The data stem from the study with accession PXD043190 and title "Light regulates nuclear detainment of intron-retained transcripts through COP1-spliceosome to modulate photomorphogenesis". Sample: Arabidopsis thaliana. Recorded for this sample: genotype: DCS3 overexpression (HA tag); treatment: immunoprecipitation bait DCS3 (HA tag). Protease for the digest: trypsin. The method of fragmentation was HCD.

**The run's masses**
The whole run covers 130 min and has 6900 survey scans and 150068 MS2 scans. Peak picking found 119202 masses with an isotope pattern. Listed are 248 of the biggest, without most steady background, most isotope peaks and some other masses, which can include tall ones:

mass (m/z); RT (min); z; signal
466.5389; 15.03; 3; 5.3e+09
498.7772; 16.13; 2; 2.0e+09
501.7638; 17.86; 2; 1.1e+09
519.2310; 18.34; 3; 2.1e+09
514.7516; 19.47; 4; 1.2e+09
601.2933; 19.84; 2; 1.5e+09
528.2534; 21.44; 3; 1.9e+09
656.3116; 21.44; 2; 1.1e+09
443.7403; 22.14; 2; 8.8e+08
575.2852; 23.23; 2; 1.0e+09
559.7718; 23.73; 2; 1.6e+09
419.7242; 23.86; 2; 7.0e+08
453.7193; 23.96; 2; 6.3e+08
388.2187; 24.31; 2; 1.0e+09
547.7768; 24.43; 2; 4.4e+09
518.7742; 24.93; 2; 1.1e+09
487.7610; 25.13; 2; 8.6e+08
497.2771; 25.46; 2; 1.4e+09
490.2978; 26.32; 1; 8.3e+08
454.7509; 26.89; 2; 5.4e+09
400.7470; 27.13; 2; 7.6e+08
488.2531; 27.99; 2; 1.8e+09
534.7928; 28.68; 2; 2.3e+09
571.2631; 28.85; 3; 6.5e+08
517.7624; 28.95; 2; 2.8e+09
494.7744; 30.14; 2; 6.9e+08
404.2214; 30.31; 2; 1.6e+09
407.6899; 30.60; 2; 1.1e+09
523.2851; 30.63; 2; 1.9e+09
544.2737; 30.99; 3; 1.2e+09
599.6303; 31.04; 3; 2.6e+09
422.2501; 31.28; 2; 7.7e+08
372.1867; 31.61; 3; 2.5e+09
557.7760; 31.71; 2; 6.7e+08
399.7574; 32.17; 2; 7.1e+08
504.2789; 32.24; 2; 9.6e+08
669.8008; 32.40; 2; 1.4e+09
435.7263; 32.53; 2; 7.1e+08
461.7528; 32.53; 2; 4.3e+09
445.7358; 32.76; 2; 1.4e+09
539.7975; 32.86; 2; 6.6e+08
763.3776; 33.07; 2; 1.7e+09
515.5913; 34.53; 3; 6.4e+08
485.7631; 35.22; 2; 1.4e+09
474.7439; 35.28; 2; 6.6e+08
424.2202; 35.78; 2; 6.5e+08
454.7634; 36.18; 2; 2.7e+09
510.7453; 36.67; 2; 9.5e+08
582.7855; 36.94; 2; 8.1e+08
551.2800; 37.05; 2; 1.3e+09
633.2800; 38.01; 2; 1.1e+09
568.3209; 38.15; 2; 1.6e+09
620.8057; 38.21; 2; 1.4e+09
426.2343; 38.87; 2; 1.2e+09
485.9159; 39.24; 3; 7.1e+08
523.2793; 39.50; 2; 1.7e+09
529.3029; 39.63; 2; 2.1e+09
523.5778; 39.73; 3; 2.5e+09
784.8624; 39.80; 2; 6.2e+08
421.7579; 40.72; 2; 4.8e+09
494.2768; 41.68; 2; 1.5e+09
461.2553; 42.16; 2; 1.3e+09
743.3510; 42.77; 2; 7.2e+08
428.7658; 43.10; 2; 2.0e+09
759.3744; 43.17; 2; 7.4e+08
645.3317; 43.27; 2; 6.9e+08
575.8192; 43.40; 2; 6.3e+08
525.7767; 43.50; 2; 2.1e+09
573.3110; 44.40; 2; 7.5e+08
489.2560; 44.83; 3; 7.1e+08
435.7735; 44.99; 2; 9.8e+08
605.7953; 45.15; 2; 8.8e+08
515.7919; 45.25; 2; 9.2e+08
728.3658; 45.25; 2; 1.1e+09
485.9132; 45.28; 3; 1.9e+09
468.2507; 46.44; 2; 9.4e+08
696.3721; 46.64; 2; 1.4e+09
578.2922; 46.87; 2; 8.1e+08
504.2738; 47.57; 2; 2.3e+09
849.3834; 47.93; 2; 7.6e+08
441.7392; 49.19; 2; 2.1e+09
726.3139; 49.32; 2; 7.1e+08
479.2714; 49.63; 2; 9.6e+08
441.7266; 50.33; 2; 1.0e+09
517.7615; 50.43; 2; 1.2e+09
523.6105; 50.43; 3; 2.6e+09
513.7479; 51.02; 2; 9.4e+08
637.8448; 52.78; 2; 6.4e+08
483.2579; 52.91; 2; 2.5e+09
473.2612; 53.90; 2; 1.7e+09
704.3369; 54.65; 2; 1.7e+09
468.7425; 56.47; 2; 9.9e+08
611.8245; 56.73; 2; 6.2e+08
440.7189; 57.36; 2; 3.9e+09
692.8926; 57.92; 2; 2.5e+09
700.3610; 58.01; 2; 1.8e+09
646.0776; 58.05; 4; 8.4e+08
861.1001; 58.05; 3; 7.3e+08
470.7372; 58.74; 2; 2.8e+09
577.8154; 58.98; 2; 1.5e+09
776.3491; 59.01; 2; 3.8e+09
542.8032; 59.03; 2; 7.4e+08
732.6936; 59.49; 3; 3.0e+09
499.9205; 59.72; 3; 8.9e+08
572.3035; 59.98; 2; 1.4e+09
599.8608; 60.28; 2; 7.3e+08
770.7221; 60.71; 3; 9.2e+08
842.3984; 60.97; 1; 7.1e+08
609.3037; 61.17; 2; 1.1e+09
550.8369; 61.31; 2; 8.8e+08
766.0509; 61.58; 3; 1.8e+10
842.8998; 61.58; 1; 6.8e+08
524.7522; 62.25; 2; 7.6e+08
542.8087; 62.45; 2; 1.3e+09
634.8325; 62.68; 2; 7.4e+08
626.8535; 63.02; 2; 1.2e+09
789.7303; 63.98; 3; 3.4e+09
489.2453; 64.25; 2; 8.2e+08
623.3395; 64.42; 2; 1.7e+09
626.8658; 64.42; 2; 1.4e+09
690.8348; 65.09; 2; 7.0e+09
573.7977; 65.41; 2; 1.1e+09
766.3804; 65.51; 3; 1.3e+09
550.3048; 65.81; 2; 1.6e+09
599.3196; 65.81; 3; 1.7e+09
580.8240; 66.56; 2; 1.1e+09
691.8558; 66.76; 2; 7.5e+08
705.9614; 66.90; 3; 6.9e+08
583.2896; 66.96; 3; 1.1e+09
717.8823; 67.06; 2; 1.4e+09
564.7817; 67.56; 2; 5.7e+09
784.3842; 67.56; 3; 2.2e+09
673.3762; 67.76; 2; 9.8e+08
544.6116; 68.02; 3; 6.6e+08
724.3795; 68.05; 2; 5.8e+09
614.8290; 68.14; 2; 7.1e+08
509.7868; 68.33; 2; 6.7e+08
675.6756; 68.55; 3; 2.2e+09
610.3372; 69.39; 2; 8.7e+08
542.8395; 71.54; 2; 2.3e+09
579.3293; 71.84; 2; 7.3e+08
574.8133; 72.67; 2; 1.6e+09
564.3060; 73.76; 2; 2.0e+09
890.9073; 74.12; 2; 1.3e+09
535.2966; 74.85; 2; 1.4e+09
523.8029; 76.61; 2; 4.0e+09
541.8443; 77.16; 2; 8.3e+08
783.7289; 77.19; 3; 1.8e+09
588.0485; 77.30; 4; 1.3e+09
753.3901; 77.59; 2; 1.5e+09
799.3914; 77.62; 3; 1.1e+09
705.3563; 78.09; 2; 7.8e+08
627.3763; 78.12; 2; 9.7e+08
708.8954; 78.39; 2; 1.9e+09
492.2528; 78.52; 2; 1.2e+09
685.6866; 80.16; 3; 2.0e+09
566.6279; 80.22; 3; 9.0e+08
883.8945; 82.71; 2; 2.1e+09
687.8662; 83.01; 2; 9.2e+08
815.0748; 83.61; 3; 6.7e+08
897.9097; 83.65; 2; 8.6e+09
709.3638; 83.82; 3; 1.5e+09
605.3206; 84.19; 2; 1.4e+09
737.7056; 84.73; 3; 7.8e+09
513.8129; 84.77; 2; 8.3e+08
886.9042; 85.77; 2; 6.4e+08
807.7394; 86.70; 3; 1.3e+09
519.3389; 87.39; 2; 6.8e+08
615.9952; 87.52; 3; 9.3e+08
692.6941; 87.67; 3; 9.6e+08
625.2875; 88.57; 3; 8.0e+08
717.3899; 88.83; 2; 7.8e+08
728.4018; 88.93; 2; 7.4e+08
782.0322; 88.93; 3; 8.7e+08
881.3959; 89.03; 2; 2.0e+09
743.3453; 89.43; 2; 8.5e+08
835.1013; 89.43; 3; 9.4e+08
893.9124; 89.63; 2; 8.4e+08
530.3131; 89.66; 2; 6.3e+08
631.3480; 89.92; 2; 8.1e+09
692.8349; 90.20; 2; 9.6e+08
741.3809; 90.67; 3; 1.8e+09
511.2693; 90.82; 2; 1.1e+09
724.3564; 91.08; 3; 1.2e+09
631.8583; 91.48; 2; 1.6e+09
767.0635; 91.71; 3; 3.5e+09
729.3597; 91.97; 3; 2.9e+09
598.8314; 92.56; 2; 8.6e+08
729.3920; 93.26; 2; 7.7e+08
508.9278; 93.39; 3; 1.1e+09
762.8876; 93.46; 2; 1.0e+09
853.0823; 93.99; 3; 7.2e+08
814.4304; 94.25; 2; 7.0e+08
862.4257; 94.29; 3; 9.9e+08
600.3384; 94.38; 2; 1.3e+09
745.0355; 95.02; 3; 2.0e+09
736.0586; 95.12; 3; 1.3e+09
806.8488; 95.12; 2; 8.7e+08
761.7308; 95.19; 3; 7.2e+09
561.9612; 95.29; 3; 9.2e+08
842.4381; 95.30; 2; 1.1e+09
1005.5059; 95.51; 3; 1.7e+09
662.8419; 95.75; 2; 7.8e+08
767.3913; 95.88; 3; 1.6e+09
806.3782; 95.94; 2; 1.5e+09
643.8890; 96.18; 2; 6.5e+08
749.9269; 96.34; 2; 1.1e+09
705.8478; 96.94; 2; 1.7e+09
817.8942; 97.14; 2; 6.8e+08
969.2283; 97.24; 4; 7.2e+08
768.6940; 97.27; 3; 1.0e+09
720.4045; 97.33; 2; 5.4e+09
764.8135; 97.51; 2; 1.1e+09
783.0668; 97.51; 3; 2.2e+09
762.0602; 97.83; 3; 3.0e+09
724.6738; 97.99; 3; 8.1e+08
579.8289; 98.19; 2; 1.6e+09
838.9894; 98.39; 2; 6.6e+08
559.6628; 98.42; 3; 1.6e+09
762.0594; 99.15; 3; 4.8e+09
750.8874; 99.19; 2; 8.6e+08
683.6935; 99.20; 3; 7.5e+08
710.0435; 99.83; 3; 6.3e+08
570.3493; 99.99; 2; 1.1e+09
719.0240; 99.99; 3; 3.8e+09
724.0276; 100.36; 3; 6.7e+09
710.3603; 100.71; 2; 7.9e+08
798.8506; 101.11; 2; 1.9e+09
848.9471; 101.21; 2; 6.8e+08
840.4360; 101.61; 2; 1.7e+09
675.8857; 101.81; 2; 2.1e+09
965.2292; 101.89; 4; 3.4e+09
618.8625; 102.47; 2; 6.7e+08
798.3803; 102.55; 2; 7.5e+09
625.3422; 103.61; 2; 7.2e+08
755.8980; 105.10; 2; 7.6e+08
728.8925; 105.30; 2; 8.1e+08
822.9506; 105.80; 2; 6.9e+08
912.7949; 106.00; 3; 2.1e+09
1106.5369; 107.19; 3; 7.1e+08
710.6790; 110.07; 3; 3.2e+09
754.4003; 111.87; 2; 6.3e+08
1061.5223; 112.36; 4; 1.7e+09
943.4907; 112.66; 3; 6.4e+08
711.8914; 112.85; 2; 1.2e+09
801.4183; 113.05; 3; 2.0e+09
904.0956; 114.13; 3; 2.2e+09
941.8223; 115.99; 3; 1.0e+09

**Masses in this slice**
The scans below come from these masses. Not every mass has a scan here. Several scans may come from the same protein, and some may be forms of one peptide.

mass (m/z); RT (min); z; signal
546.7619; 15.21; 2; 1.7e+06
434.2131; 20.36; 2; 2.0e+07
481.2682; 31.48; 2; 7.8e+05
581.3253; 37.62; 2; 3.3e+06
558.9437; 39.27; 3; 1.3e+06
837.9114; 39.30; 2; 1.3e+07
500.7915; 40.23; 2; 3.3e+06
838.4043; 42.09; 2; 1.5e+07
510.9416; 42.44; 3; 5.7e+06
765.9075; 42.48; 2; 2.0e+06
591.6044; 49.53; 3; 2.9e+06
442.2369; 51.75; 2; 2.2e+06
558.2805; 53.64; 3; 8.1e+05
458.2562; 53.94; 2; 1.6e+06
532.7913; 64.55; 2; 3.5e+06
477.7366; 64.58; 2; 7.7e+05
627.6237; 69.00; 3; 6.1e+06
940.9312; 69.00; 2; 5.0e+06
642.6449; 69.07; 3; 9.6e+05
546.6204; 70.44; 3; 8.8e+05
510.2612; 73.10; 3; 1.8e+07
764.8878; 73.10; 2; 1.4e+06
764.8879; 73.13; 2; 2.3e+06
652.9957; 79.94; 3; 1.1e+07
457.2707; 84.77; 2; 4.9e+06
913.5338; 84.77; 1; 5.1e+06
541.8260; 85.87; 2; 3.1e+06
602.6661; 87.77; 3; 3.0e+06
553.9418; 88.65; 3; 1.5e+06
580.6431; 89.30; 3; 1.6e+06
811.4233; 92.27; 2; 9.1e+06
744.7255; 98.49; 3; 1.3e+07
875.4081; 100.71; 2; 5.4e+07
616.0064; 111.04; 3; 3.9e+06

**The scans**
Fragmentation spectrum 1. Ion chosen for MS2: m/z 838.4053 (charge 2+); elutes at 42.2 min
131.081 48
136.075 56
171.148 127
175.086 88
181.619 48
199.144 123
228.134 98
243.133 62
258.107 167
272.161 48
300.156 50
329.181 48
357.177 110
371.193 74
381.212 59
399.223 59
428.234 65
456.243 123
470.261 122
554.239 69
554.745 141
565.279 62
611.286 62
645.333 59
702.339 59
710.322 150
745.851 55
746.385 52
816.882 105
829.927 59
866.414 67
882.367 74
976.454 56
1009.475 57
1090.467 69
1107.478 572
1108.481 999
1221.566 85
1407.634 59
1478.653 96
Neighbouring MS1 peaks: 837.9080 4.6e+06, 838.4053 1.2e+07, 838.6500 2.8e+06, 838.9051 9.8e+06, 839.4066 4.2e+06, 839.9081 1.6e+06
Assigned peaks: 1107.478 = y10, 258.107 = int. AGE, 710.322 = y6, 171.148 = a2, 456.243 = b5, 199.144 = b2, 357.177 = int. VAGE, 228.134 = int. VAG, 882.367 = y8, 371.193 = int. AGEI, 554.239 = y10²⁺, 136.075 = imm. Y, 300.156 = int. GEI
Interpretation: VVAGEIPQGN[+0.9840]GNSYNR (85%)

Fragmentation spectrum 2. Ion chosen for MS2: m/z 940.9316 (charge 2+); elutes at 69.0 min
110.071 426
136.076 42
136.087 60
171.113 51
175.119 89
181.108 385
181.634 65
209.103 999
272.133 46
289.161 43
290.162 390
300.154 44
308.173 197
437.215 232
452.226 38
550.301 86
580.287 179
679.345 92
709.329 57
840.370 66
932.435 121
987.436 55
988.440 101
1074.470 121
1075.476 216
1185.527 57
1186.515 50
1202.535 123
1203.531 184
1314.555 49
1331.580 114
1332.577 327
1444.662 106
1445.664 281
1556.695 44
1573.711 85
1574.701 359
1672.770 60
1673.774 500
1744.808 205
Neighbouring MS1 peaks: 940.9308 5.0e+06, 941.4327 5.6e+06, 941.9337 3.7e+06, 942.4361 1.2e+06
Assigned peaks: 209.103 = b2, 110.071 = imm. H, 290.162 = b3-H2O, 181.108 = a2, 1574.701 = b14-H2O, 437.215 = b4, 308.173 = b3, 580.287 = y5, 1202.535 = y10, 1074.470 = y9, 932.435 = precursor-NH3²⁺, 1331.580 = y11, 1444.662 = y12, 679.345 = b6, 175.119 = y1, 550.301 = b5, 1573.711 = y13, 840.370 = y7, 1672.770 = y14, 709.329 = y6, 987.436 = y8, 171.113 = int. AV, 1314.555 = y11-NH3, 272.133 = y2-NH3, 300.154 = int. AVE, 1556.695 = y13-NH3, 289.161 = y2, 136.076 = imm. Y, 452.226 = y3
Interpretation: HAVELEQSFMEGAYNR (99%)

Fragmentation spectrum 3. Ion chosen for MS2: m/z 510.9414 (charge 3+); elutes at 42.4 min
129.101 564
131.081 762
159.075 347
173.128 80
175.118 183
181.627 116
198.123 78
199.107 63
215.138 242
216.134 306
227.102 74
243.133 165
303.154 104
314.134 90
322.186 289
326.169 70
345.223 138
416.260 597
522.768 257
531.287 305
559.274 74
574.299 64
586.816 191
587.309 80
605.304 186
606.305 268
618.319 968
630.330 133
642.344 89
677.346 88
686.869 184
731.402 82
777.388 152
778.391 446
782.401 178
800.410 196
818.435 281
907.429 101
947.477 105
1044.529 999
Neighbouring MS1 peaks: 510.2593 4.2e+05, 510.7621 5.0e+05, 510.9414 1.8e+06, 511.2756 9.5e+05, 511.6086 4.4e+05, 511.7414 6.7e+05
Assigned peaks: 1044.529 = y10, 618.319 = y6, 131.081 = a2, 416.260 = y4, 159.075 = b2, 216.134 = int. SK, 531.287 = y5, 818.435 = y8, 522.768 = y10²⁺, 800.410 = b8, 586.816 = y11²⁺, 686.869 = y13²⁺, 175.118 = y1, 782.401 = b8-H2O, 345.223 = y3, 630.330 = y12²⁺, 947.477 = y9, 314.134 = int. PES, 731.402 = y7, 198.123 = int. SK-H2O, 227.102 = int. PE, 199.107 = int. PE-CO
Interpretation: SALSKPESISDAAVR (99%)

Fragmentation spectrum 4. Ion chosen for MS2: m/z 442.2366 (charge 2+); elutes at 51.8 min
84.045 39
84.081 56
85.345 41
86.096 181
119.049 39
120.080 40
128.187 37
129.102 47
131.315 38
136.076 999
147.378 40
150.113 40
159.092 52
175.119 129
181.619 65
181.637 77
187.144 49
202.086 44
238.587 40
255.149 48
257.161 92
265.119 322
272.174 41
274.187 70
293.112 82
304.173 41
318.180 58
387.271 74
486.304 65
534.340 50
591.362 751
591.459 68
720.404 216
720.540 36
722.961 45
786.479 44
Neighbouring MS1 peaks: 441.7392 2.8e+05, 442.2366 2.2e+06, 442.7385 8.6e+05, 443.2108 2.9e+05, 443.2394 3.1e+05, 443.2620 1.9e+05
Assigned peaks: 136.076 = imm. Y, 591.362 = y5, 265.119 = a2, 720.404 = y6, 86.096 = imm. L/I, 175.119 = y1, 257.161 = y2-NH3, 293.112 = b2, 387.271 = y3, 274.187 = y2, 318.180 = int. GFI, 534.340 = y4, 120.080 = imm. F, 84.045 = imm. E-H2O
Interpretation: YEGFIVR (99%)

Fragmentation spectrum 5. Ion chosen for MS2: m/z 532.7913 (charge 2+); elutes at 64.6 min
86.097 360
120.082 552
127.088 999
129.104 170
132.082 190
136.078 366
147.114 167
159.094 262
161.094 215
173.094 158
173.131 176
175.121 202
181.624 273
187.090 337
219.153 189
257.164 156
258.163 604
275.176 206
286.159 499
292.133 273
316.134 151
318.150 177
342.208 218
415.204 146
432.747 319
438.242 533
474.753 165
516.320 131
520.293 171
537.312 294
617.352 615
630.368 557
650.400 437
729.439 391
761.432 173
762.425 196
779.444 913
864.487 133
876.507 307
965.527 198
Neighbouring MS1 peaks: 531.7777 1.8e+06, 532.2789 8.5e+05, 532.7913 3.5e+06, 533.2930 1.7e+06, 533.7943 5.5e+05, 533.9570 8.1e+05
Assigned peaks: 779.444 = y6, 258.163 = a2, 438.242 = y3, 286.159 = b2, 650.400 = y5, 136.078 = imm. Y, 86.097 = imm. L/I, 537.312 = y4, 292.133 = int. YQ, 159.094 = imm. W, 342.208 = int. EIV, 275.176 = y2, 965.527 = y7, 761.432 = y6-H2O, 129.104 = y1-H2O, 147.114 = y1, 474.753 = y7-NH3²⁺, 257.164 = y2-H2O, 316.134 = int. WE, 415.204 = b3
Interpretation: VWEIVYQK (99%)

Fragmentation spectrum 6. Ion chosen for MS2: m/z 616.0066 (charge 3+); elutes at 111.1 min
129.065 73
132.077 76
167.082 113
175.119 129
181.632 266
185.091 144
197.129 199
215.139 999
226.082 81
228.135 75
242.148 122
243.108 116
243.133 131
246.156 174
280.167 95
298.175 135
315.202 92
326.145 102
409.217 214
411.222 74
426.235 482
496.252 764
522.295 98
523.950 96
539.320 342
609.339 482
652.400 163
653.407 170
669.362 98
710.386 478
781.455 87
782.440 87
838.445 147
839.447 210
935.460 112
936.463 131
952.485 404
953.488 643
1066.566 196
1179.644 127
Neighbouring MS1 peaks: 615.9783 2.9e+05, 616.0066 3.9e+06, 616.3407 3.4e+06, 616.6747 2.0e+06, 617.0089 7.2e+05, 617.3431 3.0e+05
Assigned peaks: 215.139 = a2, 496.252 = y4, 426.235 = int. PSLQ, 609.339 = y5, 710.386 = y6, 952.485 = y8, 539.320 = int. PSLQL, 409.217 = y3, 246.156 = y2, 652.400 = int. PSLQLI, 838.445 = y7, 185.091 = int. PS, 298.175 = int. IPS, 243.133 = b2, 936.463 = y8-NH3 M+1, 175.119 = y1, 242.148 = int. LQ, 243.108 = int. NQ, 167.082 = int. PS-H2O, 935.460 = y8-NH3, 522.295 = b5-H2O, 280.167 = int. IPS-H2O, 781.455 = b7, 228.135 = int. IN
Interpretation: EIPSLQLINQTLSYAR (99%)

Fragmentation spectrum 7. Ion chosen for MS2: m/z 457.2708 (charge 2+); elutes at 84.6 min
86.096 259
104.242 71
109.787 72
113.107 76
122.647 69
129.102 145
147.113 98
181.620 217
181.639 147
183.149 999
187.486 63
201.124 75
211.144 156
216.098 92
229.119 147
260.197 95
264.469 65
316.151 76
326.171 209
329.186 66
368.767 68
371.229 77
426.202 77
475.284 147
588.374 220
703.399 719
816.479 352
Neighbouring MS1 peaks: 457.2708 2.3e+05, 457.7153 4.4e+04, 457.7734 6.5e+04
Assigned peaks: 183.149 = a2, 703.399 = y6, 816.479 = y7, 86.096 = imm. L/I, 588.374 = y5, 326.171 = b3, 211.144 = b2, 229.119 = int. LD, 475.284 = y4, 129.102 = y1-H2O, 147.113 = y1, 260.197 = y2, 216.098 = int. NT, 201.124 = int. LD-CO
Interpretation: PLDLNTLK (95%)

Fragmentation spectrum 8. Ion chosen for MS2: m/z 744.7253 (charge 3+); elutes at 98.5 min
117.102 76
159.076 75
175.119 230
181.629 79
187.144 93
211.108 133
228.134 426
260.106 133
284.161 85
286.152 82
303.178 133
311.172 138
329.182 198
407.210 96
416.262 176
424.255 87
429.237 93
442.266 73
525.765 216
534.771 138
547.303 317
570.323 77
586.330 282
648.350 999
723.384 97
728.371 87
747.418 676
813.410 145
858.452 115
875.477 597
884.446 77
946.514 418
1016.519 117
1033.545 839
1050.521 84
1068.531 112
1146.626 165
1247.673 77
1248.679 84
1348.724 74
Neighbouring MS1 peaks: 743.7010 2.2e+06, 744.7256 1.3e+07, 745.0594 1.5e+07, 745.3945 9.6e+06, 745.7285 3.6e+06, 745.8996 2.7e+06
Assigned peaks: 648.350 = y5, 1033.545 = y9, 747.418 = y6, 875.477 = y7, 228.134 = b2, 946.514 = y8, 547.303 = y4, 175.119 = y1, 329.182 = b3, 416.262 = y3, 1146.626 = y10, 813.410 = b7, 311.172 = b3-H2O, 211.108 = b2-NH3, 303.178 = y2, 1016.519 = y9-NH3, 858.452 = y7-NH3, 1068.531 = b10-H2O, 429.237 = y7-H2O²⁺, 424.255 = b4-H2O, 1248.679 = y11 M+1, 286.152 = y2-NH3, 570.323 = b5, 1247.673 = y11, 884.446 = b8, 159.076 = int. SA, 1348.724 = y12, 442.266 = b4
Interpretation: VQTLQNEATTLSAQVTMLQR (99%)

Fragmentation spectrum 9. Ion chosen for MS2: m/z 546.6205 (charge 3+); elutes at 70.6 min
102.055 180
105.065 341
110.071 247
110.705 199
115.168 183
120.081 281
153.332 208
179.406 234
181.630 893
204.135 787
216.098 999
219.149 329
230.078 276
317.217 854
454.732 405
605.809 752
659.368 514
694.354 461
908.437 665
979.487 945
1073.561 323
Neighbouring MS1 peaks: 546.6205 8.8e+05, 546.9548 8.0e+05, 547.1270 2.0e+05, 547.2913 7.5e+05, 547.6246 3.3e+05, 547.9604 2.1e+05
Assigned peaks: 216.098 = b2, 979.487 = b9, 317.217 = y3, 204.135 = y2, 605.809 = y12²⁺, 908.437 = b8, 659.368 = y7, 694.354 = b6, 454.732 = b8²⁺, 1073.561 = y11, 230.078 = int. GGD, 110.071 = imm. H, 102.055 = imm. E
Interpretation: SQLVHEVDALGGDIGK (99%)

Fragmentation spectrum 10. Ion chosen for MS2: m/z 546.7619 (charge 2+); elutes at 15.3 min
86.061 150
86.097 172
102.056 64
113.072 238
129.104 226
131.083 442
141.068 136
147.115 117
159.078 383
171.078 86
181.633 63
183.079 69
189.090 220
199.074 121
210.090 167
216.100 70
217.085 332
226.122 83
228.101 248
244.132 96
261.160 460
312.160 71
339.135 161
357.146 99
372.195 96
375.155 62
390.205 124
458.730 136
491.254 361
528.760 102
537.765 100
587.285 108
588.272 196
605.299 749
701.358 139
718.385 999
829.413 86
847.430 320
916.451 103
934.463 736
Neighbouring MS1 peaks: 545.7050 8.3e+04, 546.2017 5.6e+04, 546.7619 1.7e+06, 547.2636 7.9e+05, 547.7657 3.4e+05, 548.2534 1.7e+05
Assigned peaks: 718.385 = y6, 605.299 = y5, 934.463 = y8, 261.160 = y2, 131.083 = a2, 159.078 = b2, 491.254 = y4, 217.085 = int. SE, 847.430 = y7, 228.101 = b3-H2O, 129.104 = y1-H2O, 189.090 = int. TS, 588.272 = y5-NH3, 86.097 = imm. L/I, 701.358 = y6-NH3, 141.068 = b2-H2O, 458.730 = y8-H2O²⁺, 390.205 = y3, 199.074 = int. SE-H2O, 147.115 = y1, 587.285 = y5-H2O, 916.451 = y8-H2O, 537.765 = precursor-H2O²⁺, 357.146 = b4-H2O, 372.195 = y3-H2O, 244.132 = y2-NH3, 829.413 = y7-H2O, 171.078 = int. TS-H2O, 216.100 = int. NT, 102.056 = imm. E, 375.155 = b4
Interpretation: GTSELNTENK (99%)

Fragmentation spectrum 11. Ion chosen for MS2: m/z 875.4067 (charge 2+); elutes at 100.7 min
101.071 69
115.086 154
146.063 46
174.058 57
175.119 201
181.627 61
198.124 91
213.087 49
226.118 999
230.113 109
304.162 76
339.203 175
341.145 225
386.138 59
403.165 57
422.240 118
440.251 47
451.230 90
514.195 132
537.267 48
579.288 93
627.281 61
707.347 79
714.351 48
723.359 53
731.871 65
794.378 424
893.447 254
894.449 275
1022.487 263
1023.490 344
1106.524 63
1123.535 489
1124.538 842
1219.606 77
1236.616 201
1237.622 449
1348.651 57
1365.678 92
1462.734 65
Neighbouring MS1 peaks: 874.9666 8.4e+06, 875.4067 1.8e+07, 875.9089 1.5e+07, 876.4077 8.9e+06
Assigned peaks: 1123.535 = y9, 794.378 = y6, 894.449 = y7 M+1, 1022.487 = y8, 893.447 = y7, 341.145 = int. DPQ, 175.119 = y1, 1236.616 = y10, 339.203 = int. PQL, 514.195 = b4, 579.288 = y4, 451.230 = y3, 707.347 = y5, 304.162 = y2, 101.071 = imm. Q, 627.281 = b5, 386.138 = b3, 174.058 = b1, 440.251 = int. PQLT, 146.063 = a1
Interpretation: [+42.0106]-MDPQLTEVSQQFER (99%)

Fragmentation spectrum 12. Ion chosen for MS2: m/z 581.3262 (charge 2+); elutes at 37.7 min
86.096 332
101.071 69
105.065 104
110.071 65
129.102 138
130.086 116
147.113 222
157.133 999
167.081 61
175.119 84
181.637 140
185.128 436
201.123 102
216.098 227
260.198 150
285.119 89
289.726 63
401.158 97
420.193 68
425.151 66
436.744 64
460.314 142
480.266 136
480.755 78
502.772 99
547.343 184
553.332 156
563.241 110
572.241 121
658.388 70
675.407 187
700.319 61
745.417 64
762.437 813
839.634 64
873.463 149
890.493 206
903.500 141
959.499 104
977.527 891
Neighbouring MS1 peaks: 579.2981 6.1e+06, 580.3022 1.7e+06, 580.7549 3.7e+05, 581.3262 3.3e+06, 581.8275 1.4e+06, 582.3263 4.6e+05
Assigned peaks: 157.133 = a2, 977.527 = y9, 762.437 = y7, 185.128 = b2, 86.096 = imm. L/I, 216.098 = int. SQ, 147.113 = y1, 890.493 = y8, 675.407 = y6, 547.343 = y5, 260.198 = y2, 873.463 = y8-NH3, 460.314 = y4, 129.102 = y1-H2O, 480.266 = y9-H2O²⁺, 130.086 = y1-NH3, 201.123 = int. LS, 480.755 = y9-NH3²⁺, 101.071 = imm. Q, 436.744 = y8-H2O²⁺, 745.417 = y7-NH3
Interpretation: ALSQSQSSLLK (99%)

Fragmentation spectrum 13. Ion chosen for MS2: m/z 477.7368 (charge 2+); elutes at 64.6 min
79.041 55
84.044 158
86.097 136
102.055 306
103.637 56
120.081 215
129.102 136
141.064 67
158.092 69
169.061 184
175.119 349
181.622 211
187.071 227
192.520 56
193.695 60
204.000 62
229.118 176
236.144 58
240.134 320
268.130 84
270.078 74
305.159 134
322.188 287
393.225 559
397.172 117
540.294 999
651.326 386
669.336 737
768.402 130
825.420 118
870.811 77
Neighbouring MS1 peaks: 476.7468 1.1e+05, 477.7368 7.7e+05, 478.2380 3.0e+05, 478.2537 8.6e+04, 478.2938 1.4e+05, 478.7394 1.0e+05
Assigned peaks: 540.294 = y4, 669.336 = y5, 393.225 = y3, 651.326 = y5-H2O, 175.119 = y1, 102.055 = a1, 322.188 = y2, 187.071 = b2, 120.081 = imm. F, 169.061 = b2-H2O, 229.118 = int. VE, 84.044 = imm. E-H2O, 305.159 = y2-NH3, 768.402 = y6, 825.420 = y7, 397.172 = b4-H2O, 268.130 = b3-H2O, 158.092 = y1-NH3
Interpretation: EGVEFAFR (99%)

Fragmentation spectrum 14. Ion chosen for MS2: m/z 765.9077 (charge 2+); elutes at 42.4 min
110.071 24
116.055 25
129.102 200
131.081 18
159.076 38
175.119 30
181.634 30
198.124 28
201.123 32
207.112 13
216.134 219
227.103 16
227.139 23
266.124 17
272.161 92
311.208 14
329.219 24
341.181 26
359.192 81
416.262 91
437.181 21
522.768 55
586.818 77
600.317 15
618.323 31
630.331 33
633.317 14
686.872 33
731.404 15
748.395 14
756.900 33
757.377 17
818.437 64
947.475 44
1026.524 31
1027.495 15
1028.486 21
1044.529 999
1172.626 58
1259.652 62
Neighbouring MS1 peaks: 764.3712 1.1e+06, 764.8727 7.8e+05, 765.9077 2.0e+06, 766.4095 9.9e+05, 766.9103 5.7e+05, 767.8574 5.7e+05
Same neutral mass as scan 3, at another charge and at about the same time. Shared peaks include that scan's y7, y8, y9, y10, y10²⁺, y11²⁺, y12²⁺ and y13²⁺.
Assigned peaks: 1044.529 = y10, 216.134 = int. SK, 272.161 = b3, 416.262 = y4, 359.192 = b4, 586.818 = y11²⁺, 818.437 = y8, 1259.652 = y12, 1172.626 = y11, 522.768 = y10²⁺, 947.475 = y9, 159.076 = b2, 756.900 = precursor-H2O²⁺, 630.331 = y12²⁺, 686.872 = y13²⁺, 201.123 = int. LS, 618.323 = y6, 1026.524 = y10-H2O, 175.119 = y1, 198.124 = int. SK-H2O, 341.181 = b4-H2O, 329.219 = int. LSK, 131.081 = a2, 227.103 = int. PE, 1027.495 = y10-NH3, 731.404 = y7, 600.317 = y6-H2O, 311.208 = int. LSK-H2O
Interpretation: SALSKPESISDAAVR (99%)

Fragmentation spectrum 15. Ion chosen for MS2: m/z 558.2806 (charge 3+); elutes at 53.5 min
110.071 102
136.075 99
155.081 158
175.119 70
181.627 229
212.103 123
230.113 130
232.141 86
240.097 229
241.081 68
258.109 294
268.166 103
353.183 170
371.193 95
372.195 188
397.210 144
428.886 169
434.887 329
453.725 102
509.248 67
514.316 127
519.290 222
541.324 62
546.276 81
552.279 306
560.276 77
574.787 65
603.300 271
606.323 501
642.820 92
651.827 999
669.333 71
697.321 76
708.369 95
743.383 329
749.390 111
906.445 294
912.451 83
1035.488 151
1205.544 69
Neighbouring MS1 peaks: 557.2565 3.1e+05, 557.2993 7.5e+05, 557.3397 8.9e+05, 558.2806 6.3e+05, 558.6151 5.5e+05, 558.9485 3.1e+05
Assigned peaks: 651.827 = y12²⁺, 606.323 = y6, 434.887 = y12³⁺, 743.383 = y7, 552.279 = precursor-H2O³⁺, 258.109 = b2, 906.445 = y8, 603.300 = y11²⁺, 240.097 = b2-H2O, 519.290 = y5, 372.195 = y7²⁺, 353.183 = b3-H2O, 155.081 = int. PG, 1035.488 = y9, 397.210 = int. EIPG, 230.113 = a2, 749.390 = b7-H2O, 268.166 = int. IPG, 453.725 = y8²⁺, 110.071 = imm. H, 136.075 = imm. Y, 371.193 = b3, 708.369 = y13²⁺, 642.820 = y12-H2O²⁺, 232.141 = y2, 912.451 = b8-H2O, 560.276 = int. PGLEY, 175.119 = y1, 241.081 = b2-NH3, 574.787 = y10²⁺
Interpretation: QEIPGLEYHSSTVGR (99%)

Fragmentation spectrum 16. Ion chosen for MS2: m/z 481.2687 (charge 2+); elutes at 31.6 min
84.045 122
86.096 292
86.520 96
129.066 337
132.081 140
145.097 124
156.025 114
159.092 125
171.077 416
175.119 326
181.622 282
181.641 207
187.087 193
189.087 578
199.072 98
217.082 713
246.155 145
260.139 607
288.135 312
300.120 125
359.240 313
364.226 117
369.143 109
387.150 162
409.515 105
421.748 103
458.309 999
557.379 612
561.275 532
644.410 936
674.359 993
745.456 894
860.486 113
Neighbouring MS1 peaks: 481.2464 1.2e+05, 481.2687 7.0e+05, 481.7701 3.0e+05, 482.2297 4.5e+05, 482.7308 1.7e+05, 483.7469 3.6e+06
Assigned peaks: 458.309 = y4, 644.410 = y6, 745.456 = y7, 217.082 = b2, 557.379 = y5, 189.087 = a2, 175.119 = y1, 359.240 = y3, 86.096 = imm. L/I, 387.150 = b4-H2O, 246.155 = y2, 300.120 = b3-H2O, 364.226 = y7-H2O²⁺, 860.486 = y8, 199.072 = b2-H2O
Interpretation: TDTSVVIAR (99%)

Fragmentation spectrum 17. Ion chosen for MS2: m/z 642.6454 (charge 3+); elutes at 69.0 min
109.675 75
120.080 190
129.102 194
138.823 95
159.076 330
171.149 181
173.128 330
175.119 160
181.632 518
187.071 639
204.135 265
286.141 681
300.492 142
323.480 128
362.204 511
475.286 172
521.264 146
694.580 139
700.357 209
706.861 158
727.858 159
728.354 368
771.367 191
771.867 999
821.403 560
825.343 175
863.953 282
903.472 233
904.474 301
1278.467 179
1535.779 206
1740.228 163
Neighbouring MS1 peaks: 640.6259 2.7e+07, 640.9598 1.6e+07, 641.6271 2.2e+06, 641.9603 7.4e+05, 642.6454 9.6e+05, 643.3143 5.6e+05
Assigned peaks: 286.141 = b3, 187.071 = b2, 362.204 = y4, 159.076 = a2, 204.135 = y2, 903.472 = y9, 129.102 = y1-H2O, 771.367 = y16²⁺, 475.286 = y5, 727.858 = y15²⁺
Interpretation: DAVVSGGGGWHGQGWLGTGK (90%)

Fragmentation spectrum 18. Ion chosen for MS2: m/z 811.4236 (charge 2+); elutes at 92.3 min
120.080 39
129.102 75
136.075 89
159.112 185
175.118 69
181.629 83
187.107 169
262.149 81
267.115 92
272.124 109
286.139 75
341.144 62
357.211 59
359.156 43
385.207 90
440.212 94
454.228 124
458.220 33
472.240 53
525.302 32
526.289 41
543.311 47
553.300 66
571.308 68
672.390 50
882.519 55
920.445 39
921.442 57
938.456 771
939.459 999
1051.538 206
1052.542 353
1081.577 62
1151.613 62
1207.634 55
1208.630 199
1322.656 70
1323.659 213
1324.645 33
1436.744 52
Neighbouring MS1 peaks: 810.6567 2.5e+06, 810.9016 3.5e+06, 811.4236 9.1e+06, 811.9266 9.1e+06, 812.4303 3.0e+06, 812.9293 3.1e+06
Assigned peaks: 938.456 = y8, 1051.538 = y9, 159.112 = a2, 187.107 = b2, 454.228 = b5-H2O, 272.124 = int. DGV, 385.207 = int. VIDG, 136.075 = imm. Y, 262.149 = y2, 286.139 = int. IDG, 1322.656 = y12, 175.118 = y1, 571.308 = b6, 553.300 = b6-H2O, 1207.634 = y11, 472.240 = b5, 543.311 = a6, 920.445 = y8-H2O
Interpretation: SVIDGVIPSYSLESR (99%)

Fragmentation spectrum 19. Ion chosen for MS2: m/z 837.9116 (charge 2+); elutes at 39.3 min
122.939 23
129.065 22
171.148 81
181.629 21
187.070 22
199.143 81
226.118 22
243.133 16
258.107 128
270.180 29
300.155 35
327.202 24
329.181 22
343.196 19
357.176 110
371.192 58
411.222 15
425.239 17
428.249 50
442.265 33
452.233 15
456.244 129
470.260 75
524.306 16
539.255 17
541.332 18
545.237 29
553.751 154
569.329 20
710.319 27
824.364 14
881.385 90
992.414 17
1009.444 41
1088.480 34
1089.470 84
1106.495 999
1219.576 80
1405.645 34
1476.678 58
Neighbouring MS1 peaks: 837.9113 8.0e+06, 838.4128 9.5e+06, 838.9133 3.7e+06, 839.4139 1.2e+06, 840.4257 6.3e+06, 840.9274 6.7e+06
Relative to scan 1, this peptide measures about 0.99 Da lighter. The peaks in common include that scan's b2, b5 and y6. Shifted by that mass, divided by the ion's charge: scan 1's y8 to 881.385, y10 to 1106.495, y10²⁺ to 553.751.
Assigned peaks: 1106.495 = y10, 553.751 = y10²⁺, 456.244 = b5, 258.107 = int. AGE, 357.176 = int. VAGE, 881.385 = y8, 1089.470 = y10-NH3, 171.148 = a2, 199.143 = b2, 1219.576 = y11, 1476.678 = y14, 371.192 = int. AGEI, 428.249 = a5, 1009.444 = y9, 300.155 = int. GEI, 1405.645 = y13, 1088.480 = y10-H2O, 270.180 = b3, 545.237 = y10-NH3²⁺, 710.319 = y6, 327.202 = b4, 226.118 = int. PQ, 187.070 = int. GE, 129.065 = int. AG, 569.329 = b6, 541.332 = a6, 992.414 = y9-NH3, 539.255 = y4, 243.133 = int. EI, 824.364 = y7
Interpretation: VVAGEIPQGNGNSYNR (99%)

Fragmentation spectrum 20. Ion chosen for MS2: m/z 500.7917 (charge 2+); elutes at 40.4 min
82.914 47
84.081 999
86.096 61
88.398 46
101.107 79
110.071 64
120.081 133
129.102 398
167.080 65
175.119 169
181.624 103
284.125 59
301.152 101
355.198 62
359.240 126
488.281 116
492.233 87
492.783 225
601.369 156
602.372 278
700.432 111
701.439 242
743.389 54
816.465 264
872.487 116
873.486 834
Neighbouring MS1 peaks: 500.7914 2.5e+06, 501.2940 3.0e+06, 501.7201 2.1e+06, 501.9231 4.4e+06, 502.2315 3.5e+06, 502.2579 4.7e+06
Assigned peaks: 84.081 = imm. K-NH3, 175.119 = y1, 601.369 = y5, 359.240 = y3, 488.281 = y4, 872.487 = y8, 700.432 = y6, 301.152 = b3, 101.107 = a1, 86.096 = imm. L/I, 284.125 = b3-NH3
Interpretation: KGDVLEALR (99%)

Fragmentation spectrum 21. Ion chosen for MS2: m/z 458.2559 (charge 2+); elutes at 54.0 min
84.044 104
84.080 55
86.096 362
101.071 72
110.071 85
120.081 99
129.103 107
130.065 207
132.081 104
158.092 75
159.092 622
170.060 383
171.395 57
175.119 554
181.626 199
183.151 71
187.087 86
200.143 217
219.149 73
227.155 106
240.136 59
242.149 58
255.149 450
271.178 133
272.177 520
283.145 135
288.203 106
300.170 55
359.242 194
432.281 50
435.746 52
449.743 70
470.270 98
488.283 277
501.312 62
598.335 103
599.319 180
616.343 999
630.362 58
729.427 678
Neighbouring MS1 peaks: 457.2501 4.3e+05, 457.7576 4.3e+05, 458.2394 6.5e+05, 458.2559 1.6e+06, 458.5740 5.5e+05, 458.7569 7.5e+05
Assigned peaks: 616.343 = y5, 729.427 = y6, 159.092 = imm. W, 175.119 = y1, 272.177 = a2, 86.096 = imm. L/I, 488.283 = y4, 359.242 = y3, 599.319 = y5-NH3, 271.178 = y2-NH3, 288.203 = y2, 84.044 = imm. E-H2O, 598.335 = y5-H2O, 470.270 = y4-H2O, 158.092 = y1-NH3, 101.071 = imm. Q, 449.743 = precursor-NH3²⁺, 242.149 = int. LQ, 300.170 = b2
Interpretation: WLQEALR (99%)

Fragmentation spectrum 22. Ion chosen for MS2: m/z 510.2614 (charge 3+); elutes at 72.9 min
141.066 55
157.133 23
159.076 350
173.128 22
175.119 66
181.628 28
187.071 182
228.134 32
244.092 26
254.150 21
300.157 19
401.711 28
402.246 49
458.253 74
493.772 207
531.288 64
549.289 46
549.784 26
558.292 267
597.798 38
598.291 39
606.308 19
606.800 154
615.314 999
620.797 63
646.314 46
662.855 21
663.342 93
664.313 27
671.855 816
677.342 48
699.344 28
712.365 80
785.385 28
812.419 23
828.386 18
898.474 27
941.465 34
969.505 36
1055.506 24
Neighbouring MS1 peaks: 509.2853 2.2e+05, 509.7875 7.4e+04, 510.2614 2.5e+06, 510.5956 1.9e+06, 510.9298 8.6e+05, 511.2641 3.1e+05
Assigned peaks: 615.314 = y10²⁺, 671.855 = y11²⁺, 159.076 = a2, 558.292 = y9²⁺, 493.772 = y8²⁺, 187.071 = b2, 606.800 = y10-NH3²⁺, 663.342 = y11-NH3²⁺, 458.253 = y7²⁺, 175.119 = y1, 531.288 = y4, 402.246 = y3, 646.314 = y5, 549.289 = y9-H2O²⁺, 969.505 = y8-NH3, 228.134 = int. LN, 785.385 = y6-NH3, 401.711 = y6²⁺, 898.474 = y7-NH3, 244.092 = int. NE, 549.784 = y9-NH3²⁺, 662.855 = y11-H2O²⁺, 606.308 = y10-H2O²⁺, 300.157 = b3
Interpretation: DALNEALRDELNR (99%)

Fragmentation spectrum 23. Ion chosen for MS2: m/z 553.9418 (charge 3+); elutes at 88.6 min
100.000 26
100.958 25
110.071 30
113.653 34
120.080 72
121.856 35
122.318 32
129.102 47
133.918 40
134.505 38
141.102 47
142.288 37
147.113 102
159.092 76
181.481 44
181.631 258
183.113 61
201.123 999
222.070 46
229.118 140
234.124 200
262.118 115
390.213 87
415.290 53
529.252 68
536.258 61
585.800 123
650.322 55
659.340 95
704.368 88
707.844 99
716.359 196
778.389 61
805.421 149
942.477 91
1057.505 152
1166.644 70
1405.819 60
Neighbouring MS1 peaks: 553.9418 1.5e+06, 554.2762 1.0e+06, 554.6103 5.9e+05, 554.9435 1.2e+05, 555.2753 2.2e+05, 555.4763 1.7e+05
Assigned peaks: 201.123 = a2, 234.124 = int. NF-CO, 716.359 = y12²⁺, 1057.505 = y9, 805.421 = y7, 229.118 = b2, 585.800 = y10²⁺, 262.118 = int. NF, 147.113 = y1, 707.844 = y12-NH3²⁺, 659.340 = y11²⁺, 942.477 = y8, 704.368 = y6, 390.213 = y3, 159.092 = imm. W, 120.080 = imm. F, 529.252 = y9²⁺, 650.322 = y11-H2O²⁺, 129.102 = y1-H2O, 110.071 = imm. H
Interpretation: DLNFIDHTSNIGWK (99%)

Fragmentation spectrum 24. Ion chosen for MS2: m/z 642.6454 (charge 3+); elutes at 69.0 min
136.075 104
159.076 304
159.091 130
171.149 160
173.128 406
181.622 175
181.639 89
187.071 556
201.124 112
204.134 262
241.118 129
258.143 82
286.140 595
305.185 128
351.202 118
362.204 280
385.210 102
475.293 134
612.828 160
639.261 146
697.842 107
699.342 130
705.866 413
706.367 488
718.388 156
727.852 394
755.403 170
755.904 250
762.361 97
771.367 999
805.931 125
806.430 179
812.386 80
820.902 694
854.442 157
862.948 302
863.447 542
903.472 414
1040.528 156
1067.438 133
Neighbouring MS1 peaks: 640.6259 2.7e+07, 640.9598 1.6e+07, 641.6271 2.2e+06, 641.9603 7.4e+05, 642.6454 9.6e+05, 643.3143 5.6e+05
Same precursor as scan 17 and at about the same time. Shared peaks include scan 17's b2, b3, y2, y4, y5, y9, y15²⁺ and y16²⁺.
Assigned peaks: 771.367 = y16²⁺, 820.902 = y17²⁺, 286.140 = b3, 187.071 = b2, 903.472 = y9, 727.852 = y15²⁺, 159.076 = a2, 362.204 = y4, 204.134 = y2, 718.388 = y7, 1040.528 = y10, 475.293 = y5, 159.091 = imm. W, 699.342 = y14²⁺, 305.185 = y3, 385.210 = b4, 762.361 = y16-H2O²⁺, 258.143 = a3, 812.386 = y17-NH3²⁺
Interpretation: DAVVSGGGGWHGQGWLGTGK (99%)

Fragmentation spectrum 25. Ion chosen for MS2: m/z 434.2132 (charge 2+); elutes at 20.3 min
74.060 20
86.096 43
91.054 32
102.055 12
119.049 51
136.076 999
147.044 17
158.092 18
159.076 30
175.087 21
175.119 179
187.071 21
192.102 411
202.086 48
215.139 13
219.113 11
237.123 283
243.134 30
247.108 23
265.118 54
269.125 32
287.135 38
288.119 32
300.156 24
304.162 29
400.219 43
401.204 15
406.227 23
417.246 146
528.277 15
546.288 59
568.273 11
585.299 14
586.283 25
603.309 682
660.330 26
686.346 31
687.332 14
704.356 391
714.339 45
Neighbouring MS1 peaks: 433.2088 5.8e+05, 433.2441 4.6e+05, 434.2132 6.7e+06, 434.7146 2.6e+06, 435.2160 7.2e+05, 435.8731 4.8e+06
Assigned peaks: 136.076 = imm. Y, 603.309 = y5, 704.356 = y6, 237.123 = a2, 175.119 = y1, 417.246 = y3, 546.288 = y4, 265.118 = b2, 86.096 = imm. L/I, 400.219 = y3-NH3, 287.135 = y2-NH3, 288.119 = int. TGE, 686.346 = y6-H2O, 159.076 = int. TG, 243.134 = int. EL, 304.162 = y2, 586.283 = y5-NH3, 300.156 = int. GEL, 247.108 = b2-H2O, 187.071 = int. GE, 74.060 = imm. T, 158.092 = y1-NH3, 528.277 = y4-H2O, 401.204 = int. TGEL, 585.299 = y5-H2O, 687.332 = y6-NH3, 215.139 = int. EL-CO, 102.055 = imm. E
Interpretation: YTGELER (99%)

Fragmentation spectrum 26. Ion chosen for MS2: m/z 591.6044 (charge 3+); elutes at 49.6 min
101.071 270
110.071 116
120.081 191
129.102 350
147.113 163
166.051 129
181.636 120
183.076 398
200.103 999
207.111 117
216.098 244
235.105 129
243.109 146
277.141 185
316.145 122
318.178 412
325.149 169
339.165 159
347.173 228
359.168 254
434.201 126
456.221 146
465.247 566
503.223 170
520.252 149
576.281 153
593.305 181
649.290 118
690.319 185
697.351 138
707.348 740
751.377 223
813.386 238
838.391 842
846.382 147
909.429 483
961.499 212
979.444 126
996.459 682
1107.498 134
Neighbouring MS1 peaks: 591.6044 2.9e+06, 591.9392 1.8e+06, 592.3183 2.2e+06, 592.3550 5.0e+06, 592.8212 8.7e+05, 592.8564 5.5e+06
Assigned peaks: 200.103 = b2, 838.391 = y7, 707.348 = y6, 996.459 = y9, 465.247 = y4, 909.429 = y8, 318.178 = y3, 183.076 = b2-NH3, 129.102 = y1-H2O, 101.071 = imm. Q, 216.098 = int. SQ, 347.173 = b3, 120.081 = imm. F, 690.319 = y6-NH3, 593.305 = y5, 503.223 = b5-H2O, 147.113 = y1, 576.281 = y5-NH3, 846.382 = b8-H2O, 243.109 = int. NQ, 1107.498 = y10-NH3, 434.201 = b4, 649.290 = b6
Interpretation: AQFSSQQSAMNQFGNK (99%)

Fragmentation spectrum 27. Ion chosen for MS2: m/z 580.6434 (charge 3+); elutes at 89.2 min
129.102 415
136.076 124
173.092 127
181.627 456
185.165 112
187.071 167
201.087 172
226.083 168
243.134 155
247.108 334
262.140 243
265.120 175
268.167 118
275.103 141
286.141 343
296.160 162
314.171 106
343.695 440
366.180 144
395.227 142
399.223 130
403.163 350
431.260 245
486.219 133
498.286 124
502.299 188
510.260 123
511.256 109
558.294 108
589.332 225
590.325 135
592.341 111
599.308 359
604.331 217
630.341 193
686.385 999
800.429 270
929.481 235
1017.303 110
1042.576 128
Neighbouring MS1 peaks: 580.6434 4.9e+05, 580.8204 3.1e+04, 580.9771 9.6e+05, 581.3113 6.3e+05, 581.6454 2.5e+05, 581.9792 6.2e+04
Assigned peaks: 686.385 = y7, 343.695 = y7²⁺, 129.102 = y1-H2O, 599.308 = b6, 286.141 = int. VDA, 800.429 = y8, 431.260 = y4, 589.332 = y6, 502.299 = y5, 201.087 = b2, 187.071 = int. DA, 296.160 = b3-H2O, 243.134 = int. LE, 395.227 = b4-H2O, 399.223 = int. AIVD, 173.092 = a2, 510.260 = b5-H2O, 314.171 = b3
Interpretation: EAIVDAVLENPSAGNLK (99%)

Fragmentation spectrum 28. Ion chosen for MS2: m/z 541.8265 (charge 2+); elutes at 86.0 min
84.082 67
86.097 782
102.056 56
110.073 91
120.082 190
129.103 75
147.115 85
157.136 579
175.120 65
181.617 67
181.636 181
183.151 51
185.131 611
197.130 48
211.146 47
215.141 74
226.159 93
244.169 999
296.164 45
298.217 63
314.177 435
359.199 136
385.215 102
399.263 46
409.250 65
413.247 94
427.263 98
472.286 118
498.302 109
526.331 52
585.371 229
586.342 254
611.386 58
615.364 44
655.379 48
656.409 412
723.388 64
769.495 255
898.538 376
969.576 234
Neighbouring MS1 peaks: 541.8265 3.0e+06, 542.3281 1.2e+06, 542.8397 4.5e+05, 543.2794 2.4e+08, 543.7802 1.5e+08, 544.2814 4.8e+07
Assigned peaks: 244.169 = y2, 86.097 = imm. L/I, 185.131 = b2, 157.136 = a2, 314.177 = b3, 656.409 = y6, 898.538 = y8, 769.495 = y7, 969.576 = y9, 585.371 = y5, 359.199 = y3, 472.286 = y4, 498.302 = b5, 385.215 = int. AELA, 427.263 = b4, 413.247 = int. ALID, 226.159 = y2-H2O, 147.115 = y1, 129.103 = y1-H2O, 84.082 = imm. K-NH3, 409.250 = b4-H2O, 298.217 = int. LAL, 611.386 = b6, 102.056 = imm. E, 296.164 = b3-H2O
Interpretation: LAELALIDPK (50%); or LAELALLDPK (50%)

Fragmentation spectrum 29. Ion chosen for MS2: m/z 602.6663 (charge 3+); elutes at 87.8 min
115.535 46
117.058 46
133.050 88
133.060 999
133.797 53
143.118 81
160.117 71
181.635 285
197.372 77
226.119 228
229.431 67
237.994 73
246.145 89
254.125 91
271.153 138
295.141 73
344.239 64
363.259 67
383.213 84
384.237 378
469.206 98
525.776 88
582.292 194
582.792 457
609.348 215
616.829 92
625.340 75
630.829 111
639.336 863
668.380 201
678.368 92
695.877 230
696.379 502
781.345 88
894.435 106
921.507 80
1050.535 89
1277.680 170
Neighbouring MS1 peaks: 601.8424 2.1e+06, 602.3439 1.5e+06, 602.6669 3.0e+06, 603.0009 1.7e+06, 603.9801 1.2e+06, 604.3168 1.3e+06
Assigned peaks: 133.060 = y1, 639.336 = b11²⁺, 696.379 = b6, 582.792 = b10²⁺, 384.237 = b3, 695.877 = b12²⁺, 226.119 = int. PQ, 609.348 = b5, 582.292 = int. PQENL, 271.153 = b2, 630.829 = b11-NH3²⁺, 469.206 = int. PQEN, 678.368 = b6-H2O, 254.125 = b2-NH3, 246.145 = y2, 1050.535 = b9, 525.776 = b9²⁺
Interpretation: NRIPQSPQENLILGLN (99%)

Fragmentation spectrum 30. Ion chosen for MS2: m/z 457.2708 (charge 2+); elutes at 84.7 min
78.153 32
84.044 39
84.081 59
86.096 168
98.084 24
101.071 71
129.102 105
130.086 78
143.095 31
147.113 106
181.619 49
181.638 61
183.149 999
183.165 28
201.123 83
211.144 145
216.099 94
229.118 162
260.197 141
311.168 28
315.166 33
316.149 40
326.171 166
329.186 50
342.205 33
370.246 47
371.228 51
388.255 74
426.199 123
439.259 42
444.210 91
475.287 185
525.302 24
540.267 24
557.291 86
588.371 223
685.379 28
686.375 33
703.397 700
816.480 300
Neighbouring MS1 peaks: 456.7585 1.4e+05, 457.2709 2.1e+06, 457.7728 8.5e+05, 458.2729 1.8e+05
Same precursor as scan 7 and at about the same time. Shared peaks include that scan's b2, b3, y1, y2, y4, y5, y6 and y7.
Assigned peaks: 183.149 = a2, 703.397 = y6, 816.480 = y7, 588.371 = y5, 475.287 = y4, 86.096 = imm. L/I, 326.171 = b3, 229.118 = int. LD, 211.144 = b2, 260.197 = y2, 147.113 = y1, 129.102 = y1-H2O, 216.099 = int. NT, 444.210 = int. DLNT, 201.123 = int. LD-CO, 130.086 = y1-NH3, 84.081 = imm. K-NH3, 439.259 = b4, 342.205 = int. LDL, 686.375 = y6-NH3
Interpretation: PLDLNTLK (60%); or PLDLSAAVK (35%)

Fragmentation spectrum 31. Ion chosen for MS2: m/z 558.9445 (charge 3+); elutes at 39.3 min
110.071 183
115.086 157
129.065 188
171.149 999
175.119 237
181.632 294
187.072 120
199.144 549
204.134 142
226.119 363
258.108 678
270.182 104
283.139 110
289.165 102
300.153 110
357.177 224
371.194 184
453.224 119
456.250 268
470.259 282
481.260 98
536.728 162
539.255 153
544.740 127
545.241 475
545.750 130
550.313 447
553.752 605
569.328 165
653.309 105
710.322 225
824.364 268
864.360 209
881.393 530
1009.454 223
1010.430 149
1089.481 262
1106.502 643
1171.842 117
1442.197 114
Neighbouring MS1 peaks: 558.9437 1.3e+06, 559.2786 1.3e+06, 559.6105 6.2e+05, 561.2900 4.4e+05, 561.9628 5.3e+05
Same neutral mass as scan 19, at another charge and at about the same time. Shared peaks include that scan's b6, y4, y6, y7, y8, y9, y10 and y10²⁺.
Assigned peaks: 171.149 = a2, 258.108 = int. AGE, 1106.502 = y10, 553.752 = y10²⁺, 199.144 = b2, 881.393 = y8, 545.241 = y10-NH3²⁺, 226.119 = int. PQ, 456.250 = b5, 824.364 = y7, 1089.481 = y10-NH3, 175.119 = y1, 710.322 = y6, 357.177 = int. VAGE, 1009.454 = y9, 864.360 = y8-NH3, 129.065 = int. AG, 371.194 = int. AGEI, 569.328 = b6, 539.255 = y4, 544.740 = y10-H2O²⁺, 187.072 = int. GE, 283.139 = int. PQG, 653.309 = y5, 270.182 = b3, 289.165 = y2
Interpretation: VVAGEIPQGNGNSYNR (99%)

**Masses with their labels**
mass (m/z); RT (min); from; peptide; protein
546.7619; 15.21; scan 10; GTSELNTENK; VIP1
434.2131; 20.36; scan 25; YTGELER; VIP1
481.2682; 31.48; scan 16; TDTSVVIAR; hypothetical protein (A0A7G2FEQ1)
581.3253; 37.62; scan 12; ALSQSQSSLLK; MIP3
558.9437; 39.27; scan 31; VVAGEIPQGNGNSYNR; VIP1
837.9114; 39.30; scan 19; VVAGEIPQGNGNSYNR; VIP1
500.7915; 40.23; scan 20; KGDVLEALR; PRORP1
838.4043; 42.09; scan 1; VVAGEIPQGN[+0.9840]GNSYNR; VIP1
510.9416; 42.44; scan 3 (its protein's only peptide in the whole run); SALSKPESISDAAVR; PRA1B4 (rests on one peptide)
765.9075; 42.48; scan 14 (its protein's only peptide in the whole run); SALSKPESISDAAVR; PRA1B4 (rests on one peptide)
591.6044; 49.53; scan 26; AQFSSQQSAMNQFGNK; VIP1
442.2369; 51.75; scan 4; YEGFIVR; tRNA uridine 5-carboxymethylaminomethyl modification enzyme C-terminal subdomain domain-containing protein (A0A178VS88)
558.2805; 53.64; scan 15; QEIPGLEYHSSTVGR; MIP3
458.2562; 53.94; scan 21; WLQEALR; MIP3
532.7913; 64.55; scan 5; VWEIVYQK; hypothetical protein (A0A7G2EYW1)
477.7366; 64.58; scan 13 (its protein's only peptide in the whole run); EGVEFAFR; SCC3 (rests on one peptide)
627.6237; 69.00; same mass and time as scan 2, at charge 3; HAVELEQSFMEGAYNR; RPN12A (or a close relative)
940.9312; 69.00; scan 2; HAVELEQSFMEGAYNR; RPN12A (or a close relative)
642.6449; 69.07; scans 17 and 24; DAVVSGGGGWHGQGWLGTGK; PRORP1
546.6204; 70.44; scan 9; SQLVHEVDALGGDIGK; tRNA uridine 5-carboxymethylaminomethyl modification enzyme C-terminal subdomain domain-containing protein (A0A178VS88)
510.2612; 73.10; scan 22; DALNEALRDELNR; VIP1
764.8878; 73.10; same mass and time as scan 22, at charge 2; DALNEALRDELNR; VIP1
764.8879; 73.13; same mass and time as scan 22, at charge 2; DALNEALRDELNR; VIP1
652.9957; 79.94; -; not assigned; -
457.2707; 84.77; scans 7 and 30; PLDLNTLK; hypothetical protein (A0A7G2EYW1)
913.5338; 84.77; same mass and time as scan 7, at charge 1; PLDLNTLK; hypothetical protein (A0A7G2EYW1)
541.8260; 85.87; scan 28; LAELALIDPK (I or L uncertain); VIP1 (or a close relative)
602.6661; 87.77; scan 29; NRIPQSPQENLILGLN; RPN12A
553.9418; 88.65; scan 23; DLNFIDHTSNIGWK; hypothetical protein (A0A7G2FEQ1) (or a close relative)
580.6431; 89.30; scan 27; EAIVDAVLENPSAGNLK; MIP3
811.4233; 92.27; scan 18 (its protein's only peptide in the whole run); SVIDGVIPSYSLESR; HMG1 (rests on one peptide)
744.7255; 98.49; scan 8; VQTLQNEATTLSAQVTMLQR; VIP1
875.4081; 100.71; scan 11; [+42.0106]-MDPQLTEVSQQFER; RPN12A
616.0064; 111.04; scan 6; EIPSLQLINQTLSYAR; RPN12A

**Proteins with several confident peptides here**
- Scans 1, 8, 10, 19, 22, 25, 26, 28 and 31: 7 peptides of Transcription factor VIP1 (VIP1, Q9MA75). These scans cover residues 187-196, 218-224, 226-255, 272-284 and 287-318 of its 341 residues. 1 of the peptides could also come from a close relative.
- Scans 2, 6, 11 and 29: 4 peptides of 26S proteasome non-ATPase regulatory subunit 8 homolog A (RPN12A, Q9SGW3). These scans cover residues 1-14, 97-112, 144-159 and 246-261 of its 267 residues. 1 of the peptides could also come from a close relative.
- Scans 4 and 9: 2 peptides of tRNA uridine 5-carboxymethylaminomethyl modification enzyme C-terminal subdomain domain-containing protein (AXX17_At2g08580, A0A178VS88). These scans cover residues 522-537 and 1014-1020 of its 1122 residues.
- Scans 5 and 7: 2 peptides of hypothetical protein (AT9943_LOCUS14412, A0A7G2EYW1). These scans cover residues 76-83 and 265-272 of its 573 residues. Scan 30 may belong here too.
- Scans 12, 15, 21 and 27: 4 peptides of Sec1 family domain-containing protein MIP3 (MIP3, F4IP69). These scans cover residues 447-453, 479-489, 604-620 and 746-760 of its 838 residues.
- Scans 16 and 23: 2 peptides of hypothetical protein (AT9943_LOCUS19176, A0A7G2FEQ1). These scans cover residues 111-124 and 706-714 of its 2123 residues. 1 of the peptides could also come from a close relative.
- Scans 17, 20 and 24: 2 peptides of Proteinaceous RNase P 1, chloroplastic/mitochondrial (PRORP1, Q66GI4). These scans cover residues 110-118 and 311-330 of its 572 residues.